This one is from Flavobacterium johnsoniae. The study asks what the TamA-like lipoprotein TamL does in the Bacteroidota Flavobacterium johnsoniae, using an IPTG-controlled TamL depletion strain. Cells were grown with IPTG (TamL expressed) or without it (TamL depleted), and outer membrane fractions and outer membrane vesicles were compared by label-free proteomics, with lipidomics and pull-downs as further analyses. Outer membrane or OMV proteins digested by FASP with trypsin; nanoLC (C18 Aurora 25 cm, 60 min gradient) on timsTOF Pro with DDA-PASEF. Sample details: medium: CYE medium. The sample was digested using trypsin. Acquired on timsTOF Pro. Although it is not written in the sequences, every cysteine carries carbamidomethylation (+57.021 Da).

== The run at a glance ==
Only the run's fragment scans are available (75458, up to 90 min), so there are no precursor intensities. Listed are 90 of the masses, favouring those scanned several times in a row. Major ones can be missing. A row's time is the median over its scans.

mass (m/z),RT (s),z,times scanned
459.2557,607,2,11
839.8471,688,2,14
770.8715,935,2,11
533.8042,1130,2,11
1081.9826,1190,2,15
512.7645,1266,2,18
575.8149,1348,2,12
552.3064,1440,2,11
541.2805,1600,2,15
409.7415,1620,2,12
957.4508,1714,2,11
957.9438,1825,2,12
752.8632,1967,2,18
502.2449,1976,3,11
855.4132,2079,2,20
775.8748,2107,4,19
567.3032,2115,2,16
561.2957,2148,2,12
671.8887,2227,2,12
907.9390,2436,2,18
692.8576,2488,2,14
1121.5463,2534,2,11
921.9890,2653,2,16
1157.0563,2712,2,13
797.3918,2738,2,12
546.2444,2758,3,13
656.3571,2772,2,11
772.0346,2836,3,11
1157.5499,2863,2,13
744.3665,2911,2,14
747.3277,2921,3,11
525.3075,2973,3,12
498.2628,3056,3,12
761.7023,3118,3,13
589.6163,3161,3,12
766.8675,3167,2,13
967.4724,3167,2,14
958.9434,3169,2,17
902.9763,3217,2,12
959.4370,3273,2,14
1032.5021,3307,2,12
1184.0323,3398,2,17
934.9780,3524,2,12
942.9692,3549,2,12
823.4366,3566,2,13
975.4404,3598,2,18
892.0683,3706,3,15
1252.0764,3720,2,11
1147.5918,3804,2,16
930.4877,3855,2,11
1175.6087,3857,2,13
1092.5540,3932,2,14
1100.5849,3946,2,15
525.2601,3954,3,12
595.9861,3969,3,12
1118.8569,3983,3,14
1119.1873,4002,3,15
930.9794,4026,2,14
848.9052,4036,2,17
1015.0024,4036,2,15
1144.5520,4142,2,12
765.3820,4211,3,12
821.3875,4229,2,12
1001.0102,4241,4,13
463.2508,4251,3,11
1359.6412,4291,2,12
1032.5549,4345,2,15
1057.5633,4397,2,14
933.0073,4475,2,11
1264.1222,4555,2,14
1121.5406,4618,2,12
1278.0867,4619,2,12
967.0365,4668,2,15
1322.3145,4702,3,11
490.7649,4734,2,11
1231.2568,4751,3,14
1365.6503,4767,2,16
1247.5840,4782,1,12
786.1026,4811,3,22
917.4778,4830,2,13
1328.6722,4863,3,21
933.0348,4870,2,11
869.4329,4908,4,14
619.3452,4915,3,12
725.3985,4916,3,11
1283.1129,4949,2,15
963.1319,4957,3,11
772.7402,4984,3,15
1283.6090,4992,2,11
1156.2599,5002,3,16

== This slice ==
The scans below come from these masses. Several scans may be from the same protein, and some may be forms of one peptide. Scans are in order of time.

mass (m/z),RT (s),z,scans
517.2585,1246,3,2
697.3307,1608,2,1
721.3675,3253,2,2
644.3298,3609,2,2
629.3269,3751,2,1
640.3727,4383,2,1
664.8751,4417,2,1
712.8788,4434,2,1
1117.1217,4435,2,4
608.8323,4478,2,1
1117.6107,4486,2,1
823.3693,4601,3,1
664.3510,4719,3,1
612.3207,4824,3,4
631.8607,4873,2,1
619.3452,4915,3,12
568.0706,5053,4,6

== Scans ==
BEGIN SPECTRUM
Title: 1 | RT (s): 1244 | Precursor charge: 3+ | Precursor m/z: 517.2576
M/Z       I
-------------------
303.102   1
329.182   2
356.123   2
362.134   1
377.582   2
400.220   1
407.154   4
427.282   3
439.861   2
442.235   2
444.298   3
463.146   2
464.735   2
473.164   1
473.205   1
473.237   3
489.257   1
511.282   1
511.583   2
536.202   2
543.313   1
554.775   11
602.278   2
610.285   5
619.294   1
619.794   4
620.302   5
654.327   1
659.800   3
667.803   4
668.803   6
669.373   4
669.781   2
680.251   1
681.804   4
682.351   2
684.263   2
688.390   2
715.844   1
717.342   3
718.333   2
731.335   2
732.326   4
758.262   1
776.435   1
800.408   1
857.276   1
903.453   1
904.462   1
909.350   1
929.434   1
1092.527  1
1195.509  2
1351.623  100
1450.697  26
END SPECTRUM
Candidates, best first: {"VVNEYEEQDLRR": "99%"}
From: Ribosomal RNA small subunit methyltransferase H (rsmH, A5FIX6)
Fragment annotation:
y10+	1351.623
y11+	1450.697
y8++	554.775
y9-H2O++	610.285
y5-H2O+	669.373
internal NEY	407.154
y10-NH3++	667.803
y3+	444.298
y3-NH3+	427.282
y11-NH3++	717.342
y7++	473.237
prec-NH3+++	511.583
y7-NH3++	464.735
internal NEYE	536.202
b4+	442.235
y9++	619.294

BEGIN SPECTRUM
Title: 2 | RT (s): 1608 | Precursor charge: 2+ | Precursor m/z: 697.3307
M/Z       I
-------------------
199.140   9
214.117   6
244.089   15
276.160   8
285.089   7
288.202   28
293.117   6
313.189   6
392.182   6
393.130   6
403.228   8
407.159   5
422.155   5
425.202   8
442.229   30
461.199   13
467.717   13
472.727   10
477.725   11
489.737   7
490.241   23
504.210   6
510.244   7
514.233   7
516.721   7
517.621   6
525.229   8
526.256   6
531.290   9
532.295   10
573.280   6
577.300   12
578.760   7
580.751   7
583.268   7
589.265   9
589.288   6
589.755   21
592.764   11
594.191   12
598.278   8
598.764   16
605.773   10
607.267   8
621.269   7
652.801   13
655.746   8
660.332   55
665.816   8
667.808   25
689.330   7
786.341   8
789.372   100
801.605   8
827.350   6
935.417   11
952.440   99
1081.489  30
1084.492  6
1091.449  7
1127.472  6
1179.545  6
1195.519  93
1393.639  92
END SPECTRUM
Relative to scan 1, this peptide measures about 156.10 Da lighter. Recurring here: scan 1's b4+. Shifted by that mass: scan 1's y3+ to 288.202 (y2+ here), y10+ to 1195.519 (y9+ here).
Candidates, best first: {"VVNEYEEQDLR": "99%"}
From: Ribosomal RNA small subunit methyltransferase H (rsmH, A5FIX6)
Fragment annotation:
y6+	789.372
y7+	952.440
y9+	1195.519
y5+	660.332
b4+	442.229
y8+	1081.489
y2+	288.202
y9-NH3++	589.755
y7-H2O++	467.717
y7-NH3+	935.417
y9-H2O++	589.265
y4+	531.290
b4-NH3+	425.202
y3+	403.228
internal VN	214.117
b3+	313.189
internal NEY	407.159
internal EYE	422.155

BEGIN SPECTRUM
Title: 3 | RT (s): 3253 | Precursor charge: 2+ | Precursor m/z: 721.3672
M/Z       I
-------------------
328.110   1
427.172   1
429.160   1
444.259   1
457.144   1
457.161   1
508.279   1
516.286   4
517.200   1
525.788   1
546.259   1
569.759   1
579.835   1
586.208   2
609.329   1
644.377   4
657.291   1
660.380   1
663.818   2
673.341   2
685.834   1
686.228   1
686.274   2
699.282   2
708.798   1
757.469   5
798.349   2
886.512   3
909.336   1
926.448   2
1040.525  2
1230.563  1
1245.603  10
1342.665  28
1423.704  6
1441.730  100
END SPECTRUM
Candidates, best first: {"VPDDEEIKINNR": "99%"}
From: Ribosomal RNA small subunit methyltransferase H (rsmH, A5FIX6)
Fragment annotation:
prec+	1441.730
y11+	1342.665
y10+	1245.603
y6+	757.469
y4+	516.286
y5+	644.377
y7+	886.512
b7+	798.349
internal PDDEEI	699.282
b8+	926.448
y8++	508.279

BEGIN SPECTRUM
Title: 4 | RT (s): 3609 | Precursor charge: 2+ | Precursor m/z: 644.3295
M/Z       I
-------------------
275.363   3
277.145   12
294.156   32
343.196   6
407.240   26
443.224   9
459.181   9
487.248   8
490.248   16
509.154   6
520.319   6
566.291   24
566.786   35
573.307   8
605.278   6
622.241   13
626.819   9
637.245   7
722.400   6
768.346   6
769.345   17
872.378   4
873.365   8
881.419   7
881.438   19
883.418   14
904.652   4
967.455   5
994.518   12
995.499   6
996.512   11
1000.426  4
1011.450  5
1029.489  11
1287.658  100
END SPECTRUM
Candidates, best first: {"GVHLIYDDDIK": "80%", "GVHIIYDDDIK": "15%"}
From: DUF3078 domain-containing protein (Fjoh_1522, A5FJS1)
Fragment annotation, assuming the first:
prec+	1287.658
b3+	294.156
b4+	407.240
y9++	566.291
y4+	490.248
y8+	994.518
y7+	881.419
internal YDDD	509.154
y6+	768.346
b5+	520.319
y5+	605.278

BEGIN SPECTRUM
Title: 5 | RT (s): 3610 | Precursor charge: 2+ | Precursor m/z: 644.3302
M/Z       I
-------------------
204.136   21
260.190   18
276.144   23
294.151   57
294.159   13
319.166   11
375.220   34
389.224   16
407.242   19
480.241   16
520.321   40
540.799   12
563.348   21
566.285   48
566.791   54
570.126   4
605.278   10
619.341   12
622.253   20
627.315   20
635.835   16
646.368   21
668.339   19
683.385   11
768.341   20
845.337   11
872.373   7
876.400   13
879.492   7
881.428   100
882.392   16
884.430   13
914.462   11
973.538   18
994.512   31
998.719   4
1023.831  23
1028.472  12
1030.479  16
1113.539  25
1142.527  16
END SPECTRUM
Candidates, best first: {"GVHLIYDDDIK": "80%", "GVHIIYDDDIK": "15%"}
From: DUF3078 domain-containing protein (Fjoh_1522, A5FJS1)
Fragment annotation, assuming the first:
y7+	881.428
y9++ M+1	566.791
y9++	566.285
b5+	520.321
y3+	375.220
y8+	994.512
y9-H2O+	1113.539
b3-H2O+	276.144
y6+	768.341
b4+	407.242
b4-H2O+	389.224
b3+	294.159
b9+	1028.472
b6+	683.385
y5+	605.278

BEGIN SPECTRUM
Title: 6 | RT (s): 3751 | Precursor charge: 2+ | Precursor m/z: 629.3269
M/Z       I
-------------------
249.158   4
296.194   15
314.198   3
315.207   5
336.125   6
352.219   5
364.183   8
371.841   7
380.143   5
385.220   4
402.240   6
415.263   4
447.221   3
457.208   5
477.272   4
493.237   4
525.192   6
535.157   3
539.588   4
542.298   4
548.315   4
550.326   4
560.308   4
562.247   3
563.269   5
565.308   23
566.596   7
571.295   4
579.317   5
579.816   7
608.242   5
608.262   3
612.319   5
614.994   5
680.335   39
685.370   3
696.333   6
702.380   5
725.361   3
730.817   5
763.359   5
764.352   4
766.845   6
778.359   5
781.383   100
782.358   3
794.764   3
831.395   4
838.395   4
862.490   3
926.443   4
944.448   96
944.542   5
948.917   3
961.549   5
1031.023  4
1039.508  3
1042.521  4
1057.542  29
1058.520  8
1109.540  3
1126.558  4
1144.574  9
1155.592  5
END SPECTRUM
Candidates, best first: {"LSLYTDYLNR": "99%"}
From: DUF3078 domain-containing protein (Fjoh_1522, A5FJS1)
Fragment annotation:
y6+	781.383
y7+	944.448
y5+	680.335
y8+	1057.542
y4+	565.308
b3-H2O+	296.194
y9+	1144.574
y3+	402.240
internal YTD	380.143
b4+	477.272
y6-NH3+	764.352
b7-H2O+	838.395
y9-H2O+	1126.558
b5-H2O+	560.308
y7-H2O+	926.443
y3-NH3+	385.220
y8-H2O+	1039.508

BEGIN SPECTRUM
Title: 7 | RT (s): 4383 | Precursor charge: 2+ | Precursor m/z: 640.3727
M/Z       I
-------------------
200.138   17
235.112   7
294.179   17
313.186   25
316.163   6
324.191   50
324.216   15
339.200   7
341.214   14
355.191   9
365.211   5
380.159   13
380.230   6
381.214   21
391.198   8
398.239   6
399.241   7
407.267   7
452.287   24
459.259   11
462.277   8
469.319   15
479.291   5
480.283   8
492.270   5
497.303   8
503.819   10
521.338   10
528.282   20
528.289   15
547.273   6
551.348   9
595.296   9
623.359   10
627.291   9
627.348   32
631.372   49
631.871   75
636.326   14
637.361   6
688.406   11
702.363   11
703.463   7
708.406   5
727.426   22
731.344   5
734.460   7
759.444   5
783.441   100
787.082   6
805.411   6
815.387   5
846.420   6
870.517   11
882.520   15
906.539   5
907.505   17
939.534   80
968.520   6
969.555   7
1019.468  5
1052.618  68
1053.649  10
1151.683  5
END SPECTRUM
Candidates, best first: {"QVLGVGVVYAFK": "99%"}
From: DUF3078 domain-containing protein (Fjoh_1522, A5FJS1)
Fragment annotation:
y7+	783.441
y9+	939.534
prec-NH3++	631.871
y10+	1052.618
b3-NH3+	324.191
prec-H2O++	631.372
y5+	627.348
internal GVGV	313.186
b4-NH3+	381.214
y4+	528.282
a2+	200.138
y2+	294.179
y8+	882.520
b3+	341.214
b5+	497.303
b5-NH3+	480.283
b8-H2O+	734.460
b10-NH3+	969.555
b4-H2O+	380.230
b4+	398.239
y11+	1151.683
b5-H2O+	479.291

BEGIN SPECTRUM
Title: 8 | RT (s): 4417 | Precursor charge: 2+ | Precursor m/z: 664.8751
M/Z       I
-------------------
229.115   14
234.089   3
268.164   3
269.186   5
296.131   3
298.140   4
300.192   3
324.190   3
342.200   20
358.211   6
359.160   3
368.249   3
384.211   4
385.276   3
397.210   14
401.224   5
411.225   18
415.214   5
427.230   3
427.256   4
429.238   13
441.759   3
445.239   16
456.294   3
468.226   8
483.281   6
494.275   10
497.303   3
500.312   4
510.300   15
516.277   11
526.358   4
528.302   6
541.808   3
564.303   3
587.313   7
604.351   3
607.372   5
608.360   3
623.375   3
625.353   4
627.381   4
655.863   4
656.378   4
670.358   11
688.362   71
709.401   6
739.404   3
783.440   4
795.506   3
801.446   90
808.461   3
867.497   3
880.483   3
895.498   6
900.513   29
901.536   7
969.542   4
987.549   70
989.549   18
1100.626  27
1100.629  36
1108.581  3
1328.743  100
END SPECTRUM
Candidates, best first: no confident match

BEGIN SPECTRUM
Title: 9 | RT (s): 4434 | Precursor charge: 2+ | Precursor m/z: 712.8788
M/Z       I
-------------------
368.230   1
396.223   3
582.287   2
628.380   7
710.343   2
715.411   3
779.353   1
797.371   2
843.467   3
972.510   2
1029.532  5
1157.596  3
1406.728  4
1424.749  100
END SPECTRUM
Candidates, best first: {"PGLQGEQSPGLSVR": "90%"}
From: Type 2A encapsulin shell protein SrpI-like domain-containing protein (SAMN05444388_102184, A0A1M5IPY1)
Fragment annotation:
prec+	1424.749
y6+	628.380
y10+	1029.532
y8+	843.467
b4+	396.223
y11+	1157.596
y7+	715.411
b7+	710.343
b6+	582.287
y9+	972.510
b8+	797.371
a4+	368.230

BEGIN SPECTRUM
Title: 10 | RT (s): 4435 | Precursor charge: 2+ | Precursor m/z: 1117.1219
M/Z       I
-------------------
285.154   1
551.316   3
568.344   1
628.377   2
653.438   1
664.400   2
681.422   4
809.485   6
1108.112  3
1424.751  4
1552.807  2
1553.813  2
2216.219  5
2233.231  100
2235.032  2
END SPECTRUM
Candidates, best first: {"QGVIGLIQPGLQGEQSPGLSVR": "60%"}
From: Type 2A encapsulin shell protein SrpI-like domain-containing protein (SAMN05444388_102184, A0A1M5IPY1), if the peptide is right
Fragment annotation:
prec+	2233.231
b8+	809.485
y14+	1424.751
b7+	681.422
prec-H2O++	1108.112
b6-NH3+	551.316
y6+	628.377
y15+ M+1	1553.813
b7-NH3+	664.400
y15+	1552.807
b6+	568.344
b3+	285.154

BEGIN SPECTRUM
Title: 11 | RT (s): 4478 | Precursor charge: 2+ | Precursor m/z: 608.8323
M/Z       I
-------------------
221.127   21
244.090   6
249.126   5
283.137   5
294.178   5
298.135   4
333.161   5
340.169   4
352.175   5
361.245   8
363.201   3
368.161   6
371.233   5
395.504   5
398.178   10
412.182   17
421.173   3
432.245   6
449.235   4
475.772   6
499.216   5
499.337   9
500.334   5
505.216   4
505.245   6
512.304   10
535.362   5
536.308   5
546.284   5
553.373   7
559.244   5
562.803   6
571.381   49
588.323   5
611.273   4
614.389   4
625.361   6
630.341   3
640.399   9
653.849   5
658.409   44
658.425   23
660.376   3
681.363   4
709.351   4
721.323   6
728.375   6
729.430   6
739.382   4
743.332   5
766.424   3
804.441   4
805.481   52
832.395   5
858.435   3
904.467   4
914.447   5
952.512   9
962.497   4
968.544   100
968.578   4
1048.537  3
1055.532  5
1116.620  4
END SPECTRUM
Candidates, best first: {"TFYFSPITLK": "99%"}
From: DUF3078 domain-containing protein (Fjoh_1522, A5FJS1)
Fragment annotation:
y8+	968.544
y7+	805.481
y5+	571.381
y6+	658.409
a2+	221.127
b3+	412.182
y6-H2O+	640.399
y3+	361.245
y5-H2O+	553.373
y8-H2O++	475.772
b2+	249.126
b6+	743.332

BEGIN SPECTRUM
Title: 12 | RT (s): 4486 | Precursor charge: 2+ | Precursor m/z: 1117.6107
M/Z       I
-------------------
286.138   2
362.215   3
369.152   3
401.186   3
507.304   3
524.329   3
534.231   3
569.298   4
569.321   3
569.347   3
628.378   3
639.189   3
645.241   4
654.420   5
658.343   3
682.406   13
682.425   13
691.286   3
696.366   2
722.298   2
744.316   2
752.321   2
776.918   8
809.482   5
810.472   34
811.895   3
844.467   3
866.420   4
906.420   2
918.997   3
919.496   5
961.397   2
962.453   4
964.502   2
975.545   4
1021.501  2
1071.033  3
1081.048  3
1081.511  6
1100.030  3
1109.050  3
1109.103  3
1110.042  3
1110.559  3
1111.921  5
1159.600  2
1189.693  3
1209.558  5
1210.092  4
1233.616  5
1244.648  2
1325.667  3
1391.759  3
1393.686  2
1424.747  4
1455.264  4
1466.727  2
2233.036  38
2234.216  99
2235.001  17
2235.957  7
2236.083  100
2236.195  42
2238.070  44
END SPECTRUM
Candidates, best first: not identified

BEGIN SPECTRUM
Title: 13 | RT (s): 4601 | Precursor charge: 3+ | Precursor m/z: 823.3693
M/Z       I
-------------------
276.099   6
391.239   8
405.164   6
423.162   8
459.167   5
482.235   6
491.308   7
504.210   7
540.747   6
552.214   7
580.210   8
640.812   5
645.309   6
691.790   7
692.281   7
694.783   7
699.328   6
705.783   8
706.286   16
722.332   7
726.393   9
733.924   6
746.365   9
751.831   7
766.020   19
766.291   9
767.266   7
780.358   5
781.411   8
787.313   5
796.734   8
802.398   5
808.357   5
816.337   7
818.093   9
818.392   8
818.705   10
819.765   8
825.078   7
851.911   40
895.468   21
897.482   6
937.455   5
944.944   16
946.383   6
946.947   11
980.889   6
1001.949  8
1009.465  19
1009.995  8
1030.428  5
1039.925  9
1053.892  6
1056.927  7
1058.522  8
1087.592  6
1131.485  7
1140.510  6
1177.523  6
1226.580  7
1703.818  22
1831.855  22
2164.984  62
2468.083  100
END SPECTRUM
Candidates, best first: {"N[+0.9840]GMFEGEPERDFYGNFSVPFK": "70%"}
From: Ribosomal RNA small subunit methyltransferase H (rsmH, A5FIX6), if the peptide is right
Fragment annotation:
prec+	2468.083
y18+	2164.984
y14++	851.911
y15+	1831.855
y8+	895.468
y19+++	766.020
y17++	1009.465
y16++	944.944
b5+	580.210
b12++	705.783
y9+	1058.522
y3+	391.239
a5+	552.214
y18+++	722.332
a3+	276.099
b16++	946.383
b17-H2O++	980.889
b18-H2O++	1030.428
internal PERDFY	808.357
b13++	787.313

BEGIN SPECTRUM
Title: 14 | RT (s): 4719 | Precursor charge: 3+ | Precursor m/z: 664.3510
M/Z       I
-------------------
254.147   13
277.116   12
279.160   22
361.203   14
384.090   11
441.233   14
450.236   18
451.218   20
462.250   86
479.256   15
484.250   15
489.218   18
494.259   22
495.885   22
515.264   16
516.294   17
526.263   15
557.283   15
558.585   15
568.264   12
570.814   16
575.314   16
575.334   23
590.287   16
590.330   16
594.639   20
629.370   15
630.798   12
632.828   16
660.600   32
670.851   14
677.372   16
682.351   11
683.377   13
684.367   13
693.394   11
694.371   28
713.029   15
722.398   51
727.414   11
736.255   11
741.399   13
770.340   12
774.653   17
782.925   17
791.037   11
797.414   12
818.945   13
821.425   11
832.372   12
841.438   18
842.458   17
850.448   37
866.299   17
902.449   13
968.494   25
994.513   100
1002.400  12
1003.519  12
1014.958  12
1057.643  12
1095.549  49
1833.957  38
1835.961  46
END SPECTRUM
Candidates, best first: {"GVPPPTTSLFGSQFLTWR": "90%"}
From: Type 2A encapsulin shell protein SrpI-like domain-containing protein (SAMN05444388_102184, A0A1M5IPY1)
Fragment annotation:
y8+	994.513
y3+	462.250
y5+	722.398
y6+	850.448
y4+	575.334
internal PPPTT	494.259
y4-H2O++	279.160
y2+	361.203
b3+	254.147

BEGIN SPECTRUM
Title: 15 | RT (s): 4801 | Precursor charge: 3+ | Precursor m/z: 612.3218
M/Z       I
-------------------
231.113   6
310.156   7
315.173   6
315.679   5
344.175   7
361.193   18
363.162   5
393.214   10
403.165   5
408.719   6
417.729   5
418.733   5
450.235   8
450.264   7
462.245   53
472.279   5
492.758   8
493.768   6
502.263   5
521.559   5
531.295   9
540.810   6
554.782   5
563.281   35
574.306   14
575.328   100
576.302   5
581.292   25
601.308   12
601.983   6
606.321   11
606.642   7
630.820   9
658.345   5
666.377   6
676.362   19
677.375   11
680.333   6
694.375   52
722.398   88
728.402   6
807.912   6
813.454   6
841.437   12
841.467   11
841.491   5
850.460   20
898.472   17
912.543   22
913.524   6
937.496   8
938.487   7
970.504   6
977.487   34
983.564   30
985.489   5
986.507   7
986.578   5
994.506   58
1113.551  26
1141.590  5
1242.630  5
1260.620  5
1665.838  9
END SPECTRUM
Relative to scan 14, the neutral mass is about 156.09 Da lighter. Shared peaks include scan 14's y3+, y4+, y5+, y6+ and y8+.
Candidates, best first: {"PPPTTSLFGSQFLTWR": "99%"}
From: Type 2A encapsulin shell protein SrpI-like domain-containing protein (SAMN05444388_102184, A0A1M5IPY1)
Fragment annotation:
y4+	575.328
y5+	722.398
y8+	994.506
y3+	462.245
b7+	694.375
b6-H2O+	563.281
y8-NH3+	977.487
b11+	1113.551
b6+	581.292
y6+	850.460
b7-H2O+	676.362
y2+	361.193
b9+	898.472
b8+	841.437
prec-H2O+++	606.321
b4+	393.214
y7+	937.496
y2-NH3+	344.175
prec-NH3+++	606.642
a8+	813.454
a7+	666.377
b10+	985.489
b12-H2O+	1242.630
y9+	1141.590
b12+	1260.620

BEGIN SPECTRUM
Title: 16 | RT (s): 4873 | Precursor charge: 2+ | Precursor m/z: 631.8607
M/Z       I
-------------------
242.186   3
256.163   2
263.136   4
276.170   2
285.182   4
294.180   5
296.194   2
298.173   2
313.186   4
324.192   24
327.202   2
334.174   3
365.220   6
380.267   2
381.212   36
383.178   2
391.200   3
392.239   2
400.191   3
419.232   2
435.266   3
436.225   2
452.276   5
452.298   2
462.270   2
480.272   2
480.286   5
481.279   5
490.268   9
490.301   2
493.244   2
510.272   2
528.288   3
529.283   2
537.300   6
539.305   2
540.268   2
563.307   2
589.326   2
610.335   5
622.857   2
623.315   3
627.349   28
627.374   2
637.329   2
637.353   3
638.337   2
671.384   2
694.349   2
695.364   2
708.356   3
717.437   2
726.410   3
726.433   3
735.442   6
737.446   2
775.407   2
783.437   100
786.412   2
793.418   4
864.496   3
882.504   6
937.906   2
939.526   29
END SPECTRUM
Relative to scan 7, this peptide measures about 17.02 Da lighter. Recurring here: scan 7's y2+, y4+, y5+, y7+, y8+ and y9+. Shifted by that mass: that scan's b3+ to 324.192, b4+ to 381.212, b5+ to 480.286.
Candidates, best first: {"[-17.0265]-QVLGVGVVYAFK": "99%"}
From: DUF3078 domain-containing protein (Fjoh_1522, A5FJS1)
Fragment annotation:
y7+	783.437
b4+	381.212
y9+	939.526
y5+	627.349
b3+	324.192
y3+	365.220
b8+	735.442
b6+	537.300
y8+	882.504
y2+	294.180
b5+	480.286
internal VY	263.136
internal GVGV	313.186
y4+	528.288
internal VYA	334.174
y6+	726.410
prec-H2O++	622.857
a3+	296.194
b5-H2O+	462.270
y2-H2O+	276.170
b8-H2O+	717.437
internal LGVG	327.202
y4-H2O+	510.272
internal VGV	256.163

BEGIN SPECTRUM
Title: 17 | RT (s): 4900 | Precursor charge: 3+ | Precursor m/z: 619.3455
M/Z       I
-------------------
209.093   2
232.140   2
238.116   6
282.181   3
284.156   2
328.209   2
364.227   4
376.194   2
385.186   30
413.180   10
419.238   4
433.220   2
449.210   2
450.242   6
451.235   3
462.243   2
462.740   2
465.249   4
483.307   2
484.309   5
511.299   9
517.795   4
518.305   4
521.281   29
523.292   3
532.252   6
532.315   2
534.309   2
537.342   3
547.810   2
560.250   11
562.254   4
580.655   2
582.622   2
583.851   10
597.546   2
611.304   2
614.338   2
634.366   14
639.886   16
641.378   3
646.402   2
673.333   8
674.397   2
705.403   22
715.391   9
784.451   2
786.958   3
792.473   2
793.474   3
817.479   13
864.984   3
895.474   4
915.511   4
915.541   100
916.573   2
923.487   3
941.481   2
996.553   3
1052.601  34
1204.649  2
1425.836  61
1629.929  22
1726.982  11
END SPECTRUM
Candidates, best first: {"EPGFFLLHPLAIAAFGR": "99%"}
From: Type 2A encapsulin shell protein SrpI-like domain-containing protein (SAMN05444388_102184, A0A1M5IPY1)
Fragment annotation:
y9+	915.541
y13+	1425.836
y10+	1052.601
y5+	521.281
y15+	1629.929
y7+	705.403
y12++	639.886
y6+	634.366
y16+	1726.982
b5-H2O+	560.250
b4-H2O+	413.180
internal FLLH	511.299
b6-H2O+	673.333
y4+	450.242
internal HPLA	419.238
internal GFFL	465.249
internal PLA	282.181
internal PLAIAA	537.342
y14++	786.958
b8-H2O+	923.487
y2+	232.140
b8-H2O++	462.243
b8+	941.481
y4-NH3+	433.220
b11-H2O+	1204.649
b2-H2O+	209.093

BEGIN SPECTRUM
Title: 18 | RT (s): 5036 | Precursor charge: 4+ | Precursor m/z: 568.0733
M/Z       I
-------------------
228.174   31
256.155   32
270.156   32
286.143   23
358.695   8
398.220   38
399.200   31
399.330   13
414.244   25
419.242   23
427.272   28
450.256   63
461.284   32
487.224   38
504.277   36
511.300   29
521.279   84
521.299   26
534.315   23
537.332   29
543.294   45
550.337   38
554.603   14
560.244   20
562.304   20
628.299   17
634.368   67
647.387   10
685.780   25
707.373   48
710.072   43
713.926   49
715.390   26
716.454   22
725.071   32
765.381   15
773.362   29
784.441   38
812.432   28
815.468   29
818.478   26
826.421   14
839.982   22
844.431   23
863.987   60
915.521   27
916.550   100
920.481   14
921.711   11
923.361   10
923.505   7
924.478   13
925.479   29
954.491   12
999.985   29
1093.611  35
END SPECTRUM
Relative to scan 17, this peptide measures about 413.25 Da heavier. Shared peaks include scan 17's y5+, y6+ and y9+.
Candidates, best first: {"VWKEPGFFLLHPLAIAAFGR": "90%"}
From: Type 2A encapsulin shell protein SrpI-like domain-containing protein (SAMN05444388_102184, A0A1M5IPY1)
Fragment annotation:
y5+	521.279
y6+	634.368
y16++	863.987
b4+	543.294
internal LLHP	461.284
internal FLLH	511.300
y15++	815.468
y9+	915.521
y8+	818.478
b3+	414.244
b7+	844.431
b7-H2O+	826.421

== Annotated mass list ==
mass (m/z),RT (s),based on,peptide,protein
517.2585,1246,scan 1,VVNEYEEQDLRR,rsmH
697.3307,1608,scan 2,VVNEYEEQDLR,rsmH
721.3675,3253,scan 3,VPDDEEIKINNR,rsmH
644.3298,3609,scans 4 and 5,GVHLIYDDDIK (I or L uncertain),DUF3078 domain-containing protein (A5FJS1)
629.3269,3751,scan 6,LSLYTDYLNR,DUF3078 domain-containing protein (A5FJS1)
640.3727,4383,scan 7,QVLGVGVVYAFK,DUF3078 domain-containing protein (A5FJS1)
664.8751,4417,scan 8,unassigned,-
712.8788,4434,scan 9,PGLQGEQSPGLSVR,Type 2A encapsulin shell protein SrpI-like domain-containing protein (A0A1M5IPY1)
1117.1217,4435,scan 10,QGVIGLIQPGLQGEQSPGLSVR (uncertain),"Type 2A encapsulin shell protein SrpI-like domain-containing protein (A0A1M5IPY1), if the peptide is right"
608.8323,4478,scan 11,TFYFSPITLK,DUF3078 domain-containing protein (A5FJS1)
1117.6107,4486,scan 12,unassigned,-
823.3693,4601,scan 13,N[+0.9840]GMFEGEPERDFYGNFSVPFK (uncertain),"rsmH, if the peptide is right"
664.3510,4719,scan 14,GVPPPTTSLFGSQFLTWR,Type 2A encapsulin shell protein SrpI-like domain-containing protein (A0A1M5IPY1)
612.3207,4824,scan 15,PPPTTSLFGSQFLTWR,Type 2A encapsulin shell protein SrpI-like domain-containing protein (A0A1M5IPY1)
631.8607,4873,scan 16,[-17.0265]-QVLGVGVVYAFK,DUF3078 domain-containing protein (A5FJS1)
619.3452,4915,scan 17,EPGFFLLHPLAIAAFGR,Type 2A encapsulin shell protein SrpI-like domain-containing protein (A0A1M5IPY1)
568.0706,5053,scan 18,VWKEPGFFLLHPLAIAAFGR,Type 2A encapsulin shell protein SrpI-like domain-containing protein (A0A1M5IPY1)

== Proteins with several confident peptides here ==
- Scans 1, 2 and 3: 3 peptides of Ribosomal RNA small subunit methyltransferase H (rsmH, A5FIX6). These scans cover residues 137-148 and 279-290 of its 302 residues. Scan 13 may belong here too.
- Scans 4, 5, 6, 7, 11 and 16: 4 peptides of DUF3078 domain-containing protein (Fjoh_1522, A5FJS1). These scans cover residues 176-185, 252-261, 286-296 and 322-333 of its 333 residues.
- Scans 9, 14, 15, 17 and 18: 5 peptides of Type 2A encapsulin shell protein SrpI-like domain-containing protein (SAMN05444388_102184, A0A1M5IPY1). These scans cover residues 170-189, 195-212 and 249-262 of its 306 residues. Scan 10 may belong here too.